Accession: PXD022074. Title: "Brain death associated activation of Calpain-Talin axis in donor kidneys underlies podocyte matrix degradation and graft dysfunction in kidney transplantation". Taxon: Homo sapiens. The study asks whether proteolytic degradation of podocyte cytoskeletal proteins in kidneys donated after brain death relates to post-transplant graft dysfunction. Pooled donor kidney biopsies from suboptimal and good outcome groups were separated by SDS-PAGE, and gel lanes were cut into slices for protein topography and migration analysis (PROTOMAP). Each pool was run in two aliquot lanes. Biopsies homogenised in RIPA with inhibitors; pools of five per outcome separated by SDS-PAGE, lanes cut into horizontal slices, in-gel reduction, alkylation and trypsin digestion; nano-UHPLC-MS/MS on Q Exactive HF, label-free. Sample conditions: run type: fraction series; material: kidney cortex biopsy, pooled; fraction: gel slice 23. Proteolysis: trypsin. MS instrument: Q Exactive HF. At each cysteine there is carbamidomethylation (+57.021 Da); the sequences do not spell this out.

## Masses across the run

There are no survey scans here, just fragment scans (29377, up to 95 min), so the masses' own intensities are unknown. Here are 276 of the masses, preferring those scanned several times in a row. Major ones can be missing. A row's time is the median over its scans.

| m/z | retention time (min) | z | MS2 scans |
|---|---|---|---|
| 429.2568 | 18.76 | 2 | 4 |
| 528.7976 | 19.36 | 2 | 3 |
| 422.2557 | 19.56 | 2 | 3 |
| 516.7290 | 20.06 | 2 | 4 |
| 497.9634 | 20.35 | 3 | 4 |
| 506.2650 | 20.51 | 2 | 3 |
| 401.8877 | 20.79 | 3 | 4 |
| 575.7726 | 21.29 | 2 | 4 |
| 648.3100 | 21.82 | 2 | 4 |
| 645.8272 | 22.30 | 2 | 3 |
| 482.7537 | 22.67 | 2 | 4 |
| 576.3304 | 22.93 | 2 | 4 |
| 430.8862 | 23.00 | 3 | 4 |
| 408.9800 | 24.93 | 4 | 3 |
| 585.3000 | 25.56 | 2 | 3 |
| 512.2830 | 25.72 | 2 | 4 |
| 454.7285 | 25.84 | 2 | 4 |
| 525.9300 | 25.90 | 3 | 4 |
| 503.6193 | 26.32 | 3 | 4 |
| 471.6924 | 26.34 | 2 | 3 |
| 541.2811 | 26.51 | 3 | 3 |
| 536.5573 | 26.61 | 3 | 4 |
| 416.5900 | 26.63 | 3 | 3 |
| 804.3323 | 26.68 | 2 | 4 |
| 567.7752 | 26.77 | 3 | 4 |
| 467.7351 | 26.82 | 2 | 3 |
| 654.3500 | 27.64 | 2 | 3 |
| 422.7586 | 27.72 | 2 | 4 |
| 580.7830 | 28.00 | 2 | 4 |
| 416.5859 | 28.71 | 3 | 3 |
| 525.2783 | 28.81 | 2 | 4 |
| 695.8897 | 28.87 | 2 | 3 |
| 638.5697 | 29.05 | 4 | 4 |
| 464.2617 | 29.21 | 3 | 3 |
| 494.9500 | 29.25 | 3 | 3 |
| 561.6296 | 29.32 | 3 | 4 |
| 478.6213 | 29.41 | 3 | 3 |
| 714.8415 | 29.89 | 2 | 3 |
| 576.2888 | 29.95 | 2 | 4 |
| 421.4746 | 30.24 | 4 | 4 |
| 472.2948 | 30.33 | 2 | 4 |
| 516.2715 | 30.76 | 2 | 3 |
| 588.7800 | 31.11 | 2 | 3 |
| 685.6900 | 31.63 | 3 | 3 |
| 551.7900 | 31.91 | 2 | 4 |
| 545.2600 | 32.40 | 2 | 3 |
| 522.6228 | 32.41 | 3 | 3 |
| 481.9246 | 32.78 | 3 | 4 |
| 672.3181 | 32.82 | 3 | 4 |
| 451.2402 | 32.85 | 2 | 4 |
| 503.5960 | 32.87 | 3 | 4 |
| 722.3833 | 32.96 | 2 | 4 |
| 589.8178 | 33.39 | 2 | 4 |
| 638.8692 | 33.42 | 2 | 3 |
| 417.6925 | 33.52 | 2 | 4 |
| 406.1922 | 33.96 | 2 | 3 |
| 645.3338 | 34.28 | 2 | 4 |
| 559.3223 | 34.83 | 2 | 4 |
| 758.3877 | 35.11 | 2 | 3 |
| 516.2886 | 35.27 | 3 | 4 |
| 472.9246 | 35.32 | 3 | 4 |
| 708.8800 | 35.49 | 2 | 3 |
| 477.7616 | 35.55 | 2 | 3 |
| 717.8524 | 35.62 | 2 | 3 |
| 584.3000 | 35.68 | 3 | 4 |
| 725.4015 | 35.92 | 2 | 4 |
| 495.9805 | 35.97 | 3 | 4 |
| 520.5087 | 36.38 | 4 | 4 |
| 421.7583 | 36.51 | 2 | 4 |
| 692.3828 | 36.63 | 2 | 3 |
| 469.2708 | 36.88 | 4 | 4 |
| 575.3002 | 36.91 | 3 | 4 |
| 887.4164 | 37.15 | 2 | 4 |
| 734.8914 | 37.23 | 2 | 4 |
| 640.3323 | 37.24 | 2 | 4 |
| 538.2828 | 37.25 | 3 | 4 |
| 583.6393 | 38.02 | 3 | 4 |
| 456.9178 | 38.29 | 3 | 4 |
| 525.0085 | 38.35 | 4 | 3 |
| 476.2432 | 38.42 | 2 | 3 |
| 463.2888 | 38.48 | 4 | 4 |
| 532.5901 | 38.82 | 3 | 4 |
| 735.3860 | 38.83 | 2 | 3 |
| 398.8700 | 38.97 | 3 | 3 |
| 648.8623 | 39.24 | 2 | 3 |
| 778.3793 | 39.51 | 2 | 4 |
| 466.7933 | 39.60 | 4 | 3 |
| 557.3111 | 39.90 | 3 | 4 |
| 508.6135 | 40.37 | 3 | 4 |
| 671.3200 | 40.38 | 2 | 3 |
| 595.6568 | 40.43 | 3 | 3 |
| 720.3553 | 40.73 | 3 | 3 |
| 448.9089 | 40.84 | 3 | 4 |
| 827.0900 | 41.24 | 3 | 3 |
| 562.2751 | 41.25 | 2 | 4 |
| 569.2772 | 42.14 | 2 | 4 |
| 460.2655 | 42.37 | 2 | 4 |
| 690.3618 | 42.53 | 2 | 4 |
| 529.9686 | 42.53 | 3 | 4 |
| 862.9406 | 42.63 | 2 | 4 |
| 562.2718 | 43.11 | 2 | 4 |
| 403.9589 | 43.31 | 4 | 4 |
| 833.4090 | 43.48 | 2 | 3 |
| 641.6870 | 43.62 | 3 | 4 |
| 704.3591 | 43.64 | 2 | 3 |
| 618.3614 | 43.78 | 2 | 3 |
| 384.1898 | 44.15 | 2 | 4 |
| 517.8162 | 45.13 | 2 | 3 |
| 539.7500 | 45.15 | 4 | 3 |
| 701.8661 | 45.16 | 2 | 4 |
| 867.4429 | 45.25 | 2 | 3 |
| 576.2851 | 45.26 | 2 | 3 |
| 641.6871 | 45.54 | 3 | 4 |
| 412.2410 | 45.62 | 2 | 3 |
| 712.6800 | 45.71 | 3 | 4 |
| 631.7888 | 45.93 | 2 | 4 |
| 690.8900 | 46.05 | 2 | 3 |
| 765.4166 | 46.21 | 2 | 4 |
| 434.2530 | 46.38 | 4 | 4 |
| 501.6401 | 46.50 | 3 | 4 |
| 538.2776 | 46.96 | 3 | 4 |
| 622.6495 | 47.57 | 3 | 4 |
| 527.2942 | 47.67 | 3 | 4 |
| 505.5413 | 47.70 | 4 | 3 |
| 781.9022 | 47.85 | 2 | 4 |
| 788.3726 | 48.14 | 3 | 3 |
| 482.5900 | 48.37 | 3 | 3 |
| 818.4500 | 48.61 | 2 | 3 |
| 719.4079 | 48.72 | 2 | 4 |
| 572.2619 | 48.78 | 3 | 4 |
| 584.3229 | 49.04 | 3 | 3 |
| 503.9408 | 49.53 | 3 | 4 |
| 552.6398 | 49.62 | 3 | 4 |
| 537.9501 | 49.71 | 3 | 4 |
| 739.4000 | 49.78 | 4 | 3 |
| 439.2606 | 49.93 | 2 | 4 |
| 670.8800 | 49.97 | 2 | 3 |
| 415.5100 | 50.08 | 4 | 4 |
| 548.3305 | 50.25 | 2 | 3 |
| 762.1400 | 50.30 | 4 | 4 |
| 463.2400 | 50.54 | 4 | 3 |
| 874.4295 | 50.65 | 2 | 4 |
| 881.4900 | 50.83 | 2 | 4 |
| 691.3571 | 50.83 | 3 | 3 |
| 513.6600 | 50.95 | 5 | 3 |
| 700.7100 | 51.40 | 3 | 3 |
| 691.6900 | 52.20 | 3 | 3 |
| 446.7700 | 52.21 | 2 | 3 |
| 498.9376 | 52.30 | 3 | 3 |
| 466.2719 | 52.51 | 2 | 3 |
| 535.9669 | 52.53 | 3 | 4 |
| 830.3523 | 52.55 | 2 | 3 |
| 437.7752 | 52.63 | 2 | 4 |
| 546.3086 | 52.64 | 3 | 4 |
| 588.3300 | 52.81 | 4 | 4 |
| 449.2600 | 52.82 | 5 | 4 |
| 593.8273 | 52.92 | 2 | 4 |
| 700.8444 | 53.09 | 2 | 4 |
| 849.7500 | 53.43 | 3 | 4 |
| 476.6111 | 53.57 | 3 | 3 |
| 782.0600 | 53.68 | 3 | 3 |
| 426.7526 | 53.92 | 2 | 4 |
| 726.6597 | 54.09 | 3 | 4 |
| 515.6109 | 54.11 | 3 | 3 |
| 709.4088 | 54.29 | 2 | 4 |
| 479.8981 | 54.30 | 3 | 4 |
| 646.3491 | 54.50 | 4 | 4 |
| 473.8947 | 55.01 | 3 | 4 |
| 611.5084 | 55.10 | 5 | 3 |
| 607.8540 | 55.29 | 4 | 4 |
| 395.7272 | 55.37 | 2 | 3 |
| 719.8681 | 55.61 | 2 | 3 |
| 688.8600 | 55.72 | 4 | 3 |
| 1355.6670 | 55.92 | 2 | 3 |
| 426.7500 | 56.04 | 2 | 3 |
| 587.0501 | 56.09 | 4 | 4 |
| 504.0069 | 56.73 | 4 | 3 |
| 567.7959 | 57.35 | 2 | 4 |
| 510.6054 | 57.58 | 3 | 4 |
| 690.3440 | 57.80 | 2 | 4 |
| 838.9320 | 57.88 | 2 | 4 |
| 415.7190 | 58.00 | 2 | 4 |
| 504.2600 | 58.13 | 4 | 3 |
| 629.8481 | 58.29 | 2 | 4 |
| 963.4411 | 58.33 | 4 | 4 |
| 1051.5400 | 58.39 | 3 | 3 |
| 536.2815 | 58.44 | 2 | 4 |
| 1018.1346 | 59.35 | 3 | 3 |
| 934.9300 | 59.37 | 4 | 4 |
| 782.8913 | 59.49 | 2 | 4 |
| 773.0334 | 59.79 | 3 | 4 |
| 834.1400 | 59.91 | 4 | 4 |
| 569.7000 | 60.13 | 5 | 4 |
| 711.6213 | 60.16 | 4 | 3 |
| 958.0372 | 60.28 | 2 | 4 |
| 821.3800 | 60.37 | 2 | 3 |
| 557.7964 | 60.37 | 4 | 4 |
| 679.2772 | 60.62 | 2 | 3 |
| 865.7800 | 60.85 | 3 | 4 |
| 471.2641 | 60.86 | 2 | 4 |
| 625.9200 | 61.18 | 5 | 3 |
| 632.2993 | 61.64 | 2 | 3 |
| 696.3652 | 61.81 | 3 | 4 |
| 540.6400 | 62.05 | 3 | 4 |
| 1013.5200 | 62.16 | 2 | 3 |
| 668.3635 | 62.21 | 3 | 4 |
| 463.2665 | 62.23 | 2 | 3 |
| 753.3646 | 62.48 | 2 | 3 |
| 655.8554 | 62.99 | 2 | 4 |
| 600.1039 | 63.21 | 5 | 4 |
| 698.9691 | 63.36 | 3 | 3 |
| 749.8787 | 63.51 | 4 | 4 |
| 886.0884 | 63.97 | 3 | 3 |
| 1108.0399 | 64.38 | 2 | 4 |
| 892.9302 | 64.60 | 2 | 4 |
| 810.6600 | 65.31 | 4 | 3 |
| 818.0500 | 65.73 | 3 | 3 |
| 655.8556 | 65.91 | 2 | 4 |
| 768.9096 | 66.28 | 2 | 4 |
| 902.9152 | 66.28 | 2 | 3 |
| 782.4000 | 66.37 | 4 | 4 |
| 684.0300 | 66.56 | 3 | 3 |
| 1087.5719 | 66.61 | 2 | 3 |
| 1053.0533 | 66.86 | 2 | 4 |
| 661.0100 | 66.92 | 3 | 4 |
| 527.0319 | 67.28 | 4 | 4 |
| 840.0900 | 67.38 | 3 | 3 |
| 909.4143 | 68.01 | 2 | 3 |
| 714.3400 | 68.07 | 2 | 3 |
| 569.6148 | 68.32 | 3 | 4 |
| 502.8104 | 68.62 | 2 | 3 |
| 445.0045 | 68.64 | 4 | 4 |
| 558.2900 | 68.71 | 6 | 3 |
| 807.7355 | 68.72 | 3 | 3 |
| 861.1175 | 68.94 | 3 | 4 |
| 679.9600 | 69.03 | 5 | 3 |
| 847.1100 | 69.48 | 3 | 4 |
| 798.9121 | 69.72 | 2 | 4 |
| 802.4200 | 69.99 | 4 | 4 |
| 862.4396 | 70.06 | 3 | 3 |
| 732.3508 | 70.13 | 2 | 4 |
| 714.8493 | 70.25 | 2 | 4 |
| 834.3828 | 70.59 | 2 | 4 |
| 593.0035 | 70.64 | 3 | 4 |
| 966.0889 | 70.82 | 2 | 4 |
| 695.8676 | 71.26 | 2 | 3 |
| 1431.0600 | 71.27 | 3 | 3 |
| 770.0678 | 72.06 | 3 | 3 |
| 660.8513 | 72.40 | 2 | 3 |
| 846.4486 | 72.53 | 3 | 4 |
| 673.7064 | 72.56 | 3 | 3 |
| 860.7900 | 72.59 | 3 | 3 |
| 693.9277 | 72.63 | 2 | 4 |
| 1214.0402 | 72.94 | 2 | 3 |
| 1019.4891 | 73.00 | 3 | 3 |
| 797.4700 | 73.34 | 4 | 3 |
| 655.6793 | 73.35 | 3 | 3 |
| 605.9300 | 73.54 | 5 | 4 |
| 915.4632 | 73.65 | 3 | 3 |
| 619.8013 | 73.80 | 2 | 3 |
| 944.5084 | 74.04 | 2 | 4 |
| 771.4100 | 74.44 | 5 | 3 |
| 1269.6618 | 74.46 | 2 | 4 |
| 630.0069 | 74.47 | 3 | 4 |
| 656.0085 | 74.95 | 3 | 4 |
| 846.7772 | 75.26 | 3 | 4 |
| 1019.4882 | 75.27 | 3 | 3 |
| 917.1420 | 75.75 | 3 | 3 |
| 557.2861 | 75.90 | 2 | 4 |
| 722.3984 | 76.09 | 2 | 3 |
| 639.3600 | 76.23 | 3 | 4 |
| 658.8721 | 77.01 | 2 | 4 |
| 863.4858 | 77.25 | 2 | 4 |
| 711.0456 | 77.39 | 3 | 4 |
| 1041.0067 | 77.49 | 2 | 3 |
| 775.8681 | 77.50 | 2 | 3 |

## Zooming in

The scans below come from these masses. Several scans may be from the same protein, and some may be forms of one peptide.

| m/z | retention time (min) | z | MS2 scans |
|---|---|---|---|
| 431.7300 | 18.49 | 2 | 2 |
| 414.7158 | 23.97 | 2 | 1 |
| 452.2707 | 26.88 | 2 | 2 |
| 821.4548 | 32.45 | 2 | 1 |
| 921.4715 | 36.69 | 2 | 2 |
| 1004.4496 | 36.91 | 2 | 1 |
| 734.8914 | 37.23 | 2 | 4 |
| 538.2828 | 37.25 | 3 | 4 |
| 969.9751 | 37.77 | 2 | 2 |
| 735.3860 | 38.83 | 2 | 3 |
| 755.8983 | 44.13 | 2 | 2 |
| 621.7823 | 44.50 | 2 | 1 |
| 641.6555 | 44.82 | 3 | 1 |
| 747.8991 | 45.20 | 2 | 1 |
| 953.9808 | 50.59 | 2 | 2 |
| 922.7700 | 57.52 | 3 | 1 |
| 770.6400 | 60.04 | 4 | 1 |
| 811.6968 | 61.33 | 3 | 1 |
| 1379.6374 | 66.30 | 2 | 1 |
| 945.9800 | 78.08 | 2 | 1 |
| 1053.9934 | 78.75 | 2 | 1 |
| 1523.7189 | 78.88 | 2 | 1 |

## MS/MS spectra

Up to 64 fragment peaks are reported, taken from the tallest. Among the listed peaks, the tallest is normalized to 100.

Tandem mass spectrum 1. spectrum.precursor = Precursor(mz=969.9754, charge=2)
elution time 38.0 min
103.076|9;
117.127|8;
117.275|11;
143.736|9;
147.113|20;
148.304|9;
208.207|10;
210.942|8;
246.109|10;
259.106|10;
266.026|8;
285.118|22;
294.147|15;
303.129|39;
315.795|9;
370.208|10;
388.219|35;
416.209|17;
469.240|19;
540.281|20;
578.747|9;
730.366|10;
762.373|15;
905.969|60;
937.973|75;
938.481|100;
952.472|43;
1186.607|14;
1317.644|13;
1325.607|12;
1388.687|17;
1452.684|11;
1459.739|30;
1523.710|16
Rank 1: SGTGIAAM(ox)SVMRPEQIM(ox)K
Est. probability: 0.55
Alternatives: SGTGIAAMSVM(ox)RPEQIM(ox)K (prob. 0.30)
These differ only in where the modification sits.
Peak assignments for the first candidate: 147.113 [y1] | 246.109 [b3] | 285.118 [b4-18] | 294.147 [y2] | 303.129 [b4] | 388.219 [a5] | 416.209 [b5] | 469.240 [b6-18] | 540.281 [b7-18] | 730.366 [y13-64^2+] | 762.373 [y13^2+] | 937.973 [prec-64^2+] | 938.481 [prec-64^2+ 13C] | 1452.684 [y12] | 1459.739 [y13-64] | 1523.710 [y13]

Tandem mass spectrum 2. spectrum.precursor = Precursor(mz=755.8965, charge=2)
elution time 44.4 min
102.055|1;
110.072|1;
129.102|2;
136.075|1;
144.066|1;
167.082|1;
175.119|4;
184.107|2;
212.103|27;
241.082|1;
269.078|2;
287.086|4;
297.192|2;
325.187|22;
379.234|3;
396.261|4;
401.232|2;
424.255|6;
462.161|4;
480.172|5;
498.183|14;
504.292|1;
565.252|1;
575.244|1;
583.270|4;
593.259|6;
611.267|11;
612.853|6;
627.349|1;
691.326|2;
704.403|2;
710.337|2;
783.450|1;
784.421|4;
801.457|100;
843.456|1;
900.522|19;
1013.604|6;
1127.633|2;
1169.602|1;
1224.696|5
Rank 1: (ac)-EDPNLVPSISNKR
Est. probability: 0.80
Peak assignments: 102.055 [Imm-E] | 144.066 [a1] | 175.119 [y1] | 184.107 [int. PN-28] | 212.103 [int. PN] | 269.078 [b2-18] | 287.086 [b2] | 325.187 [int. PNL] | 401.232 [y7^2+] | 424.255 [int. PNLV] | 480.172 [b4-18] | 498.183 [b4] | 504.292 [y4] | 583.270 [a5] | 593.259 [b5-18] | 611.267 [b5] | 612.853 [y11^2+] | 627.349 [int. PSISNK] | 704.403 [y6] | 710.337 [b6] | 783.450 [y7-18] | 784.421 [y7-17] | 801.457 [y7] | 900.522 [y8] | 1013.604 [y9] | 1224.696 [y11]

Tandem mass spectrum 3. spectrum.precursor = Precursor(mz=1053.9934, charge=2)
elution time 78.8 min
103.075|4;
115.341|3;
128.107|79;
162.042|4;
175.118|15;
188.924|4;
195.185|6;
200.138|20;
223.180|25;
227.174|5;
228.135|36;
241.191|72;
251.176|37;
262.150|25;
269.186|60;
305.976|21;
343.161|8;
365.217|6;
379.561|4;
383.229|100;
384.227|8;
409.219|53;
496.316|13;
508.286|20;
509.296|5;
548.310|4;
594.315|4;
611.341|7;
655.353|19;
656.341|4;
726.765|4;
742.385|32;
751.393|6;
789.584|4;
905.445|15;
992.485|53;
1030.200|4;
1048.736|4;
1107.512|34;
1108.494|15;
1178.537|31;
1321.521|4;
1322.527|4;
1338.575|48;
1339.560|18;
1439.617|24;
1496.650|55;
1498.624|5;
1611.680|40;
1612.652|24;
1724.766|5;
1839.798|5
Rank 1: (ac)-LLNLDGTCADSYSFVFSR
Est. probability: 0.65
Peak assignments: 128.107 [a1] | 175.118 [y1] | 200.138 [int. LN-28] | 228.135 [int. LN] | 241.191 [a2] | 251.176 [b2-18] | 262.150 [y2] | 269.186 [b2] | 343.161 [int. NLD] | 365.217 [b3-18] | 383.229 [b3] | 409.219 [y3] | 496.316 [b4] | 508.286 [y4] | 594.315 [b5-17] | 611.341 [b5] | 655.353 [y5] | 742.385 [y6] | 751.393 [b7-18] | 905.445 [y7] | 992.485 [y8] | 1107.512 [y9] | 1178.537 [y10] | 1338.575 [y11] | 1439.617 [y12] | 1496.650 [y13] | 1611.680 [y14] | 1724.766 [y15]

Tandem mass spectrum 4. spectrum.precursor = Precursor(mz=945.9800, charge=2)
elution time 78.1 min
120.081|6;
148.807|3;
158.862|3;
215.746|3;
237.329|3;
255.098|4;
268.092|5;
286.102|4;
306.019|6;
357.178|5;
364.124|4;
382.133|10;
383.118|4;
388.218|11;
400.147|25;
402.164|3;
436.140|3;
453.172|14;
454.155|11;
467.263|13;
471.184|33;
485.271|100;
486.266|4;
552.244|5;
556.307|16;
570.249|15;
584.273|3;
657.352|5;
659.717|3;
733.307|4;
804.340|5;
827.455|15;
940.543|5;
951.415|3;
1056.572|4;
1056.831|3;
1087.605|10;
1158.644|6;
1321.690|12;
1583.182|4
Rank 1: (ac)-ENNAVYAFLGLTAPPGSK
Est. probability: 0.80
Peak assignments: 120.081 [Imm-F] | 268.092 [b2-18] | 286.102 [b2] | 382.133 [b3-18] | 383.118 [b3-17] | 388.218 [y4] | 400.147 [b3] | 453.172 [b4-18] | 454.155 [b4-17] | 467.263 [y5-18] | 471.184 [b4] | 485.271 [y5] | 552.244 [b5-18] | 556.307 [y6] | 570.249 [b5] | 657.352 [y7] | 733.307 [b6] | 804.340 [b7] | 827.455 [y9] | 940.543 [y10] | 951.415 [b8] | 1087.605 [y11] | 1158.644 [y12] | 1321.690 [y13]

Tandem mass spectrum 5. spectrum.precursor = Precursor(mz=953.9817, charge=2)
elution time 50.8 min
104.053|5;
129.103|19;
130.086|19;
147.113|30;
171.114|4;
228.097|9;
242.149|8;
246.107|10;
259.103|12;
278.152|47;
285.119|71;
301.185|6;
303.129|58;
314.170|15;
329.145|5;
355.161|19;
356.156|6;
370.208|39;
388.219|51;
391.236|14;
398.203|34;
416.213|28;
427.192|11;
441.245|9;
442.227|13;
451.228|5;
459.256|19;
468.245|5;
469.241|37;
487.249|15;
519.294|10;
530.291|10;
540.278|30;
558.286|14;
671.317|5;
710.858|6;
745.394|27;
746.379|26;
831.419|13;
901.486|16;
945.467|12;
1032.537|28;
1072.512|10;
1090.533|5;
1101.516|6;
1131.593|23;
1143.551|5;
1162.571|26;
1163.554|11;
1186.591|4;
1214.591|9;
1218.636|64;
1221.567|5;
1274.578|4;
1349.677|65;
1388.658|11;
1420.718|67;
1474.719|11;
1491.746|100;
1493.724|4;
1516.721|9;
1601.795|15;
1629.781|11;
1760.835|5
Rank 1: SGTGIAAMSVMRPEQIMK
Est. probability: 0.99
Peak assignments: 104.053 [Imm-M] | 129.103 [y1-18] | 130.086 [y1-17] | 147.113 [y1] | 171.114 [int. GI] | 228.097 [b3-18] | 242.149 [int. QI] | 246.107 [b3] | 278.152 [y2] | 285.119 [b4-18] | 303.129 [b4] | 355.161 [int. PEQ] | 388.219 [a5] | 391.236 [y3] | 398.203 [b5-18] | 416.213 [b5] | 459.256 [a6] | 468.245 [int. PEQI] | 469.241 [b6-18] | 487.249 [b6] | 519.294 [y4] | 530.291 [a7] | 540.278 [b7-18] | 558.286 [b7] | 671.317 [b8-18] | 710.858 [y12^2+] | 745.394 [y6] | 746.379 [y13^2+] | 831.419 [y15^2+] | 901.486 [y7] | 945.467 [prec-17^2+] | 1032.537 [y8] | 1131.593 [y9] | 1162.571 [b12] | 1218.636 [y10] | 1349.677 [y11] | 1388.658 [b14] | 1420.718 [y12] | 1474.719 [y13-17] | 1491.746 [y13] | 1516.721 [b15] | 1629.781 [b16] | 1760.835 [b17]

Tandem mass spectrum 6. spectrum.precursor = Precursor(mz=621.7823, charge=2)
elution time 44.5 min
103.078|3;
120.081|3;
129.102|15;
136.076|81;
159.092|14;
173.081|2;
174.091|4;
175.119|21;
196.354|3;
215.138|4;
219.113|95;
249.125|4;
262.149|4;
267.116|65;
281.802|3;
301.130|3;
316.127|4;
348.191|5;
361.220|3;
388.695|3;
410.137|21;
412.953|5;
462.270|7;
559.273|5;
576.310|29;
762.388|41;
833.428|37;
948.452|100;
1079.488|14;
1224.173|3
Rank 1: YMDAWNTVSR
Est. probability: 0.99
Peak assignments: 136.076 [Imm-Y] | 159.092 [Imm-W] | 175.119 [y1] | 262.149 [y2] | 267.116 [a2] | 301.130 [int. WN] | 361.220 [y3] | 410.137 [b3] | 462.270 [y4] | 559.273 [y5-17] | 576.310 [y5] | 762.388 [y6] | 833.428 [y7] | 948.452 [y8] | 1079.488 [y9]

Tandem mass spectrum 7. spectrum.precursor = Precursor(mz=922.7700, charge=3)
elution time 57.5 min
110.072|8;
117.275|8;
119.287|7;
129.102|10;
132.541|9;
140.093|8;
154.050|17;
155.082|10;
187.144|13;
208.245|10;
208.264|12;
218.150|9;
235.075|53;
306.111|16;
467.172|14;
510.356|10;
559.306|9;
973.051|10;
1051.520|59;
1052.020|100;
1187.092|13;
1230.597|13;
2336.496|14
Rank 1: SM(ox)ASGGGVPTDEEQ(deam)ATGLEREIMLAAK via the M+1 peak
Est. probability: 0.60
Peak assignments: 129.102 [y1-18] | 218.150 [y2] | 235.075 [b2] | 306.111 [b3] | 1052.020 [y19^2+] | 1187.092 [y23^2+] | 1230.597 [y24^2+]

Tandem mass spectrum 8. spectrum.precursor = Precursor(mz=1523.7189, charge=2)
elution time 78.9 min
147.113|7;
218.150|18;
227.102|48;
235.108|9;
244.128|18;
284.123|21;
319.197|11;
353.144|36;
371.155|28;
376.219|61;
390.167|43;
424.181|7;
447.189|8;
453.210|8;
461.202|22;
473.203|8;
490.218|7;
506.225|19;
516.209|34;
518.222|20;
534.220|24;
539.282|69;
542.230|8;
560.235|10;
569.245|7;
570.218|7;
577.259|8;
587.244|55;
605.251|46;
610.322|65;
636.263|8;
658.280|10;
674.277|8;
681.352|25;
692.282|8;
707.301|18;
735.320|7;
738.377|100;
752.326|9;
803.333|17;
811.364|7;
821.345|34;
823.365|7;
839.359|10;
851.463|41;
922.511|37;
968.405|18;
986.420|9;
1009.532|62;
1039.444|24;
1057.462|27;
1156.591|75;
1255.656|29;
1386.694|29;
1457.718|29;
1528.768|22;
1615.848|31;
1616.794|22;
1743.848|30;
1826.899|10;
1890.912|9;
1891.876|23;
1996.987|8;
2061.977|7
Rank 1: SGPEYASFFAVM(ox)GASAAMVFSALGAAYGTAK
Est. probability: 0.99
Peak assignments: 147.113 [y1] | 218.150 [y2] | 227.102 [int. PE] | 235.108 [int. YA] | 284.123 [int. GPE] | 319.197 [y3] | 353.144 [b4-18] | 371.155 [b4] | 376.219 [y4] | 390.167 [int. PEY] | 447.189 [int. GPEY] | 453.210 [int. ASFF] | 461.202 [int. PEYA] | 506.225 [a5] | 516.209 [b5-18] | 534.220 [b5] | 539.282 [y5] | 577.259 [a6] | 587.244 [b6-18] | 605.251 [b6] | 610.322 [y6] | 674.277 [b7-18] | 681.352 [y7] | 692.282 [b7] | 738.377 [y8] | 811.364 [a8] | 821.345 [b8-18] | 839.359 [b8] | 851.463 [y9] | 922.511 [y10] | 968.405 [b9-18] | 986.420 [b9] | 1009.532 [y11] | 1039.444 [b10-18] | 1057.462 [b10] | 1156.591 [y12] | 1255.656 [y13] | 1386.694 [y14] | 1457.718 [y15] | 1528.768 [y16] | 1743.848 [y19] | 1826.899 [y20-64] | 1890.912 [y20]

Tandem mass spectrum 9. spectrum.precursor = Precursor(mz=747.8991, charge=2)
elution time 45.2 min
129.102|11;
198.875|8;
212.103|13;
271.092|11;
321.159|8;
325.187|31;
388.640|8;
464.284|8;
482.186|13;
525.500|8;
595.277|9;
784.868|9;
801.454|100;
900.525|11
Rank 1: (+26)-EDPNLVPSISNKR
Est. probability: 0.40
Peak assignments: 212.103 [int. PN] | 271.092 [b2] | 325.187 [int. PNL] | 482.186 [b4] | 595.277 [b5] | 801.454 [y7] | 900.525 [y8]

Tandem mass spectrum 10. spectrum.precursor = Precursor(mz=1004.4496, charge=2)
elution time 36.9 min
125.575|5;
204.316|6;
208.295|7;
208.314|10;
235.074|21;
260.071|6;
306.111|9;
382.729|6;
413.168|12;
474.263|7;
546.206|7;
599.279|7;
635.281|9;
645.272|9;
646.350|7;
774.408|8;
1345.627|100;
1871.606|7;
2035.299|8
Rank 1: SM(ox)ASGGGVPTDEEQATGLER
Est. probability: 0.90
Peak assignments: 235.074 [b2] | 306.111 [b3] | 474.263 [y4] | 599.279 [b8-64] | 646.350 [y6] | 774.408 [y7] | 1345.627 [y12]

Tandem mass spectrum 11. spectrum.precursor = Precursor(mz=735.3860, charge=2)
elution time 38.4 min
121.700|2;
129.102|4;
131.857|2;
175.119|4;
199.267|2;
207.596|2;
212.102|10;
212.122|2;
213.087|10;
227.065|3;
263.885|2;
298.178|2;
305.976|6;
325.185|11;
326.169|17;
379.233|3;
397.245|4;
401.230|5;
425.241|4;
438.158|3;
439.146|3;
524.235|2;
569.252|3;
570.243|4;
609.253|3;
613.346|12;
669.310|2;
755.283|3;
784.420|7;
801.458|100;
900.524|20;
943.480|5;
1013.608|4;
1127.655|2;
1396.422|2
Rank 1: EDPN(deam)LVPSISNKR
Est. probability: 0.65
Peak assignments: 175.119 [y1] | 213.087 [int. DP] | 227.065 [b2-18] | 298.178 [int. PSI] | 326.169 [int. PN(deam)L] | 397.245 [int. LVPS] | 401.230 [y7^2+] | 425.241 [int. PN(deam)LV] | 439.146 [b4-18] | 570.243 [b5] | 613.346 [y11^2+] | 669.310 [b6] | 784.420 [y7-17] | 801.458 [y7] | 900.524 [y8] | 1013.608 [y9]

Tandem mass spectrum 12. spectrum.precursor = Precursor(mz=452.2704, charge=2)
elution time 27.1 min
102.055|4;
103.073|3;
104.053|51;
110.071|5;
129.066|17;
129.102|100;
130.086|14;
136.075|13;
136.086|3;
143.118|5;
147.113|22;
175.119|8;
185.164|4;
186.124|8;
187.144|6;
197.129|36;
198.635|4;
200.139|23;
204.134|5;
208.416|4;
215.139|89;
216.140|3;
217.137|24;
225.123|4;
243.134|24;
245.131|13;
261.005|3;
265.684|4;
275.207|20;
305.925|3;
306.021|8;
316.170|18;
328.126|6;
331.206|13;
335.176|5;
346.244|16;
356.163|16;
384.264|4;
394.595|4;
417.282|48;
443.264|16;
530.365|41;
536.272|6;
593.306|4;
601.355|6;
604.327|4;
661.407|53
Rank 1: EIMLAAKK
Est. probability: 0.99
Peak assignments: 102.055 [a1] | 104.053 [Imm-M] | 129.102 [y1-18] | 130.086 [y1-17] | 147.113 [y1] | 200.139 [int. AK] | 215.139 [a2] | 217.137 [int. IM-28] | 225.123 [b2-18] | 243.134 [b2] | 245.131 [int. IM] | 265.684 [y5^2+] | 275.207 [y2] | 316.170 [int. MLA] | 331.206 [y6^2+] | 346.244 [y3] | 356.163 [b3-18] | 417.282 [y4] | 443.264 [prec-18^2+] | 530.365 [y5] | 661.407 [y6]

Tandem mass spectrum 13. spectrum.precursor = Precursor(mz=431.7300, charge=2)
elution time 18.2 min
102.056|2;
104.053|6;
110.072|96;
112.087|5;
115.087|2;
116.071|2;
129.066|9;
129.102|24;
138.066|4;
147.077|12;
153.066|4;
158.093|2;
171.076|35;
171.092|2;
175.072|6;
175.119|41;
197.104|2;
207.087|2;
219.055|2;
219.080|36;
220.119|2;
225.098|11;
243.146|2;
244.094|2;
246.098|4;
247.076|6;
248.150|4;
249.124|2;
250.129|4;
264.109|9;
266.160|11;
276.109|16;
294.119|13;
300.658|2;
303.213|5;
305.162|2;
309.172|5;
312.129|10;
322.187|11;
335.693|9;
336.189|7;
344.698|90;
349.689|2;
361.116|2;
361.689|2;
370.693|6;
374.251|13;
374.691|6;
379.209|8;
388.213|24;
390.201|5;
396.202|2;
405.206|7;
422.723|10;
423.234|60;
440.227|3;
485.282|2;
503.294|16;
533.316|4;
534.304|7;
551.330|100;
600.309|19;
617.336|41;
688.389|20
Rank 1: SSHKTFR
Est. probability: 0.99
Peak assignments: 110.072 [Imm-H] | 112.087 [Imm-R-17] | 147.077 [a2] | 158.093 [y1-17] | 175.072 [b2] | 175.119 [y1] | 197.104 [int. SH-28] | 207.087 [int. SH-18] | 225.098 [int. SH] | 249.124 [int. TF] | 266.160 [int. HK] | 294.119 [b3-18] | 305.162 [y2-17] | 312.129 [b3] | 322.187 [y2] | 335.693 [y5-18^2+] | 344.698 [y5^2+] | 379.209 [y6-18^2+] | 388.213 [y6^2+] | 422.723 [prec-18^2+] | 423.234 [y3] | 440.227 [b4] | 533.316 [y4-18] | 534.304 [y4-17] | 551.330 [y4] | 688.389 [y5]

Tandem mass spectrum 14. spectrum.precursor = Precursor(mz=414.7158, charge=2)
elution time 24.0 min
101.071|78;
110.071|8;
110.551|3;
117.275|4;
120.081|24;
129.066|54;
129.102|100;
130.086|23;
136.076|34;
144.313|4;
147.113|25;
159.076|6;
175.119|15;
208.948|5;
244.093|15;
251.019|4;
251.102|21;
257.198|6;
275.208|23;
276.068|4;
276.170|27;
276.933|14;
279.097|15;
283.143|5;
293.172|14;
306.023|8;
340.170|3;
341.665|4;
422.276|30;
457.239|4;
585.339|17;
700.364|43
Rank 1: GADYFKK
Est. probability: 0.99
Peak assignments: 101.071 [a2] | 120.081 [Imm-F] | 129.066 [b2] | 129.102 [y1-18] | 130.086 [y1-17] | 136.076 [Imm-Y] | 147.113 [y1] | 244.093 [b3] | 251.102 [int. DY-28] | 257.198 [y2-18] | 275.208 [y2] | 276.170 [int. FK] | 279.097 [int. DY] | 293.172 [y4^2+] | 341.665 [b6^2+] | 422.276 [y3] | 585.339 [y4] | 700.364 [y5]

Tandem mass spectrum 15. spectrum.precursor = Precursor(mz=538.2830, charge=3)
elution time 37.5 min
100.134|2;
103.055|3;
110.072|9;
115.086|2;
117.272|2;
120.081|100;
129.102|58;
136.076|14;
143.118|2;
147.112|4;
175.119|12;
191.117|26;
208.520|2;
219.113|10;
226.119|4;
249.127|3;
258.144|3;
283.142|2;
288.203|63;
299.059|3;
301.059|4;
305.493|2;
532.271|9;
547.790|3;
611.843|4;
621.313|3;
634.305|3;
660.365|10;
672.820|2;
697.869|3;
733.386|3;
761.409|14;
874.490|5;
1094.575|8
Rank 1: FAGDKGYLTKEDLR
Est. probability: 0.99
Peak assignments: 120.081 [Imm-F] | 136.076 [Imm-Y] | 175.119 [y1] | 191.117 [a2] | 219.113 [b2] | 258.144 [int. KE] | 288.203 [y2] | 532.271 [y4] | 547.790 [y9^2+] | 611.843 [y10^2+] | 660.365 [y5] | 697.869 [y12^2+] | 733.386 [y13^2+] | 761.409 [y6] | 874.490 [y7] | 1094.575 [y9]

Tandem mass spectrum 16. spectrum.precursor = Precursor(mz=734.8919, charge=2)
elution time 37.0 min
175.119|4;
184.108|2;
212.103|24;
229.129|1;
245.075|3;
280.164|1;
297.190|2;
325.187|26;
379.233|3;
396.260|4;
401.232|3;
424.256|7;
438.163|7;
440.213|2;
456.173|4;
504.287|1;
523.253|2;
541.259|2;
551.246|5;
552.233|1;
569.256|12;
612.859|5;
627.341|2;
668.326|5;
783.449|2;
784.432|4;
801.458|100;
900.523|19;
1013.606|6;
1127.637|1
Rank 1: EDPNLVPSISNKR
Est. probability: 0.99
Peak assignments: 175.119 [y1] | 184.108 [int. PN-28] | 212.103 [int. PN] | 245.075 [b2] | 325.187 [int. PNL] | 401.232 [y7^2+] | 424.256 [int. PNLV] | 438.163 [b4-18] | 440.213 [int. DPNL] | 456.173 [b4] | 504.287 [y4] | 541.259 [a5] | 551.246 [b5-18] | 552.233 [b5-17] | 569.256 [b5] | 612.859 [y11^2+] | 627.341 [int. PSISNK] | 668.326 [b6] | 783.449 [y7-18] | 784.432 [y7-17] | 801.458 [y7] | 900.523 [y8] | 1013.606 [y9] | 1127.637 [y10]

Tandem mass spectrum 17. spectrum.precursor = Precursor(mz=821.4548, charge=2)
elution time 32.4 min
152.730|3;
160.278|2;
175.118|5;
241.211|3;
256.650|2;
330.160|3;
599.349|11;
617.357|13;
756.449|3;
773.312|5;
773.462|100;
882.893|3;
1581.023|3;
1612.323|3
Rank 1: none found

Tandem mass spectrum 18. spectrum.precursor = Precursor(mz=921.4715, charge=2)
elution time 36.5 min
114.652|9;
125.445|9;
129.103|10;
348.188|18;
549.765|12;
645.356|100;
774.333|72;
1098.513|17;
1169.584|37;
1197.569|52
Rank 1: GASGTREDPNLVPSISNK
Est. probability: 0.60
Peak assignments: 129.103 [y1-18] | 348.188 [y3] | 549.765 [b11^2+] | 645.356 [y6] | 774.333 [b8] | 1098.513 [b11] | 1169.584 [a12] | 1197.569 [b12]

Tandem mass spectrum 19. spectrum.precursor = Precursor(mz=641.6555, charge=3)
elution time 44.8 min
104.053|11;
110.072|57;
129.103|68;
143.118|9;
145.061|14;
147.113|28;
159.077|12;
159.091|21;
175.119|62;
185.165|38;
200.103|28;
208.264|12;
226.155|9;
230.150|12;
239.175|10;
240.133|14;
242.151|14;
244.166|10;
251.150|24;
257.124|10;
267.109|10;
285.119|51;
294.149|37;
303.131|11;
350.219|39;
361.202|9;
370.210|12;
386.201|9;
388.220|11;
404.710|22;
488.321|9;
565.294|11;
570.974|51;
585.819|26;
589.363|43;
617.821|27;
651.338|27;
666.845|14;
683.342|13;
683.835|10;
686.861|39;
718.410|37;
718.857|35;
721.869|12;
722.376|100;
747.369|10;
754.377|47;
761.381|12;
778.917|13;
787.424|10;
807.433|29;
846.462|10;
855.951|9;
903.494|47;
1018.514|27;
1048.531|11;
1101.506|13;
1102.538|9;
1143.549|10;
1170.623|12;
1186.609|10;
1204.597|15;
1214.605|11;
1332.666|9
Compared with scan 5, the neutral mass is about 16.00 Da heavier. Shared peaks include scan 5's b4 and y1. Shifted by that mass, divided by the ion's charge: scan 5's y2 to 294.149, y6 to 761.381, y8 to 1048.531, y12^2+ to 718.857, y13^2+ to 754.377.
Rank 1: SGTGIAAMSVMRPEQIM(ox)K
Est. probability: 0.99
Peak assignments: 104.053 [Imm-M] | 129.103 [y1-18] | 145.061 [b2] | 147.113 [y1] | 230.150 [y2-64] | 242.151 [int. GIA] | 285.119 [b4-18] | 294.149 [y2] | 303.131 [b4] | 565.294 [y9-18^2+] | 585.819 [y10-64^2+] | 617.821 [y10^2+] | 651.338 [y11-64^2+] | 683.342 [y11^2+] | 686.861 [y12-64^2+] | 718.857 [y12^2+] | 722.376 [y13-64^2+] | 754.377 [y13^2+] | 761.381 [y6] | 1048.531 [y8]
Further peaks fit a co-eluting peptide: LVHLQKWDGQETTLVR, 3+, precursor 641.69. Ions: 175.119 [y1] | 350.219 [b3] | 488.321 [y4] | 718.410 [y6] | 903.494 [y8] | 1018.514 [y9] | 1204.597 [y10]

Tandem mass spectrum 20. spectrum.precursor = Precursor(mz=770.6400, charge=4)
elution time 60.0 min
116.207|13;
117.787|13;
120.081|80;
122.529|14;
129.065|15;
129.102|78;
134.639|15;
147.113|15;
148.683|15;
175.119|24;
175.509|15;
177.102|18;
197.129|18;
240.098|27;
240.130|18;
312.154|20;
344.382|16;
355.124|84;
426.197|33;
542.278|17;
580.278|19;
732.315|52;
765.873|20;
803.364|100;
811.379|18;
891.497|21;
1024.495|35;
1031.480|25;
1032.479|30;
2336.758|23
Rank 1: QQDVLGFLEANKIGFEEKDIAANEENR via the M+2 peak
Est. probability: 0.85
Peak assignments: 120.081 [Imm-F] | 175.119 [y1] | 240.098 [b2-17] | 355.124 [b3-17] | 580.278 [y10^2+] | 732.315 [y6] | 765.873 [prec-17^4+] | 803.364 [y7] | 811.379 [y14^2+] | 1024.495 [y18^2+] | 1031.480 [y9] | 1032.479 [y9 13C]

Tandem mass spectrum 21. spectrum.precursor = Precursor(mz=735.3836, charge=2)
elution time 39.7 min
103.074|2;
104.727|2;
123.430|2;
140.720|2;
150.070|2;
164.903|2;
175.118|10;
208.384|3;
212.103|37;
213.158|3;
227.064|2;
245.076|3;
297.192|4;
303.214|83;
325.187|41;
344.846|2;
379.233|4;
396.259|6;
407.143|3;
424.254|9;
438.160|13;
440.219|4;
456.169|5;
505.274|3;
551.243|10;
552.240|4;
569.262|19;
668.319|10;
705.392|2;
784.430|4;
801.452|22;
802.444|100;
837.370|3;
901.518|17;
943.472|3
Compared with scan 16, this peptide measures about 0.98 Da heavier. Recurring here: scan 16's b2, b4, b5, b6 and y1. Moved by the same mass: scan 16's y4 to 505.274, y7 to 802.444, y8 to 901.518.
Rank 1: EDPNLVPSISN(deam)KR
Est. probability: 0.99
Peak assignments: 175.118 [y1] | 212.103 [int. PN] | 213.158 [int. LV] | 227.064 [b2-18] | 245.076 [b2] | 303.214 [y2] | 325.187 [int. PNL] | 424.254 [int. PNLV] | 438.160 [b4-18] | 456.169 [b4] | 505.274 [y4] | 551.243 [b5-18] | 552.240 [b5-17] | 569.262 [b5] | 668.319 [b6] | 705.392 [y6] | 784.430 [y7-18] | 802.444 [y7] | 901.518 [y8]

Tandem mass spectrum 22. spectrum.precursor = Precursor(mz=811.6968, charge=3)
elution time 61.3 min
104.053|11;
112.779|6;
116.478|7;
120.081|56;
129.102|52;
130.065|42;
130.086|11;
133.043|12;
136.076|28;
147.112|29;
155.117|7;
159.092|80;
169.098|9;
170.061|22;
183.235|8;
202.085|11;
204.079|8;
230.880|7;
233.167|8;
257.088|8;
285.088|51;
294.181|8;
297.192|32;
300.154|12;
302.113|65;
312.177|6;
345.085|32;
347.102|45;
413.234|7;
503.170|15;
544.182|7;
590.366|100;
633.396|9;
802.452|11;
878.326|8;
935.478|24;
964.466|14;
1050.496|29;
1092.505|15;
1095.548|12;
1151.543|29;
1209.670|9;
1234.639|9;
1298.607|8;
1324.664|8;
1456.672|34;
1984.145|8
Rank 1: WDVCADMVGTFTDTEDPAKFK
Est. probability: 0.99
Peak assignments: 104.053 [Imm-M] | 120.081 [Imm-F] | 129.102 [y1-18] | 130.086 [y1-17] | 133.043 [Imm-C(cam)] | 147.112 [y1] | 159.092 [Imm-W] | 169.098 [int. PA] | 294.181 [y2] | 297.192 [int. PAK] | 302.113 [b2] | 347.102 [int. CAD] | 590.366 [y5] | 878.326 [b7] | 935.478 [y8] | 1050.496 [y9] | 1151.543 [y10] | 1298.607 [y11] | 1456.672 [y13]

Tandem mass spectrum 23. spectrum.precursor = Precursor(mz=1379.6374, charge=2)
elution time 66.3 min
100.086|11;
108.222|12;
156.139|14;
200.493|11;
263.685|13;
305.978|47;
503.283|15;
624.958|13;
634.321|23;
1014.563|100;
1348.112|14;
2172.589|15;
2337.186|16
Rank 1: (ac)-M(ox)EGGFGSDFGGSGSGKLDPGLIMEQVK
Est. probability: 0.60
Peak assignments: 503.283 [y4] | 634.321 [y5] | 1014.563 [y9]

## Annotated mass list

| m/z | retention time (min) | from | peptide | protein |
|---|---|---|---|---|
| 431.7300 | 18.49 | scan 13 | SSHKTFR | RPL39 |
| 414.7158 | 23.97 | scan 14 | GADYFKK | ETFRF1 |
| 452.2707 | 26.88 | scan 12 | EIMLAAKK | COX5B |
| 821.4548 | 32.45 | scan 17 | unknown | - |
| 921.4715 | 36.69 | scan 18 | GASGTREDPNLVPSISNK (uncertain) | COX5B, if the peptide is right |
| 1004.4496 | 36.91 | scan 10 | SM(ox)ASGGGVPTDEEQATGLER | COX5B |
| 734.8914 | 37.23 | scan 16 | EDPNLVPSISNKR | COX5B |
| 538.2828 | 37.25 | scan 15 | FAGDKGYLTKEDLR | S100A10 |
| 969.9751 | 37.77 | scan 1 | SGTGIAAM(ox)SVMRPEQIM(ox)K (site uncertain) | ATP6V0C |
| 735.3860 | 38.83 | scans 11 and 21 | EDPNLVPSISN(deam)KR | COX5B |
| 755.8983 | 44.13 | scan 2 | (ac)-EDPNLVPSISNKR (uncertain) | COX5B, if the peptide is right |
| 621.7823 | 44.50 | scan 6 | YMDAWNTVSR | TIMM13 |
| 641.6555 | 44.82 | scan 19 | SGTGIAAMSVMRPEQIM(ox)K | ATP6V0C |
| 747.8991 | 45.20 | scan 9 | (+26)-EDPNLVPSISNKR (only a guess) | COX5B, if the peptide is right |
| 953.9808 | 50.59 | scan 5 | SGTGIAAMSVMRPEQIMK | ATP6V0C |
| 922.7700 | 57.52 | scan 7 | SM(ox)ASGGGVPTDEEQ(deam)ATGLEREIMLAAK via the M+1 peak (uncertain) | COX5B, if the peptide is right |
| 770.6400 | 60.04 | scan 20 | QQDVLGFLEANKIGFEEKDIAANEENR via the M+2 peak | SH3BGRL |
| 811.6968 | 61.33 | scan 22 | WDVCADMVGTFTDTEDPAKFK | RBP4 |
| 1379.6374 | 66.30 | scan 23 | (ac)-M(ox)EGGFGSDFGGSGSGKLDPGLIMEQVK (uncertain) | TIMM13, if the peptide is right |
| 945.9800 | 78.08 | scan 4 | (ac)-ENNAVYAFLGLTAPPGSK (uncertain) | SH3BGRL, if the peptide is right |
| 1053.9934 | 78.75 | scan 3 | (ac)-LLNLDGTCADSYSFVFSR (uncertain) | RBP4, if the peptide is right |
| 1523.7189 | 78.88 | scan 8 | SGPEYASFFAVM(ox)GASAAMVFSALGAAYGTAK | ATP6V0C |

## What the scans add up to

- Scans 1, 5, 8 and 19: 2 peptides of V-type proton ATPase 16 kDa proteolipid subunit c (ATP6V0C, P27449). These scans cover residues 6-54 of its 155 residues.
- Scans 10, 12, 16 and 21: 3 peptides of Cytochrome c oxidase subunit 5B, mitochondrial (COX5B, P10606). These scans cover residues 30-57 and 75-87 of its 129 residues. Scans 2, 7, 9, 11 and 18 may belong here too.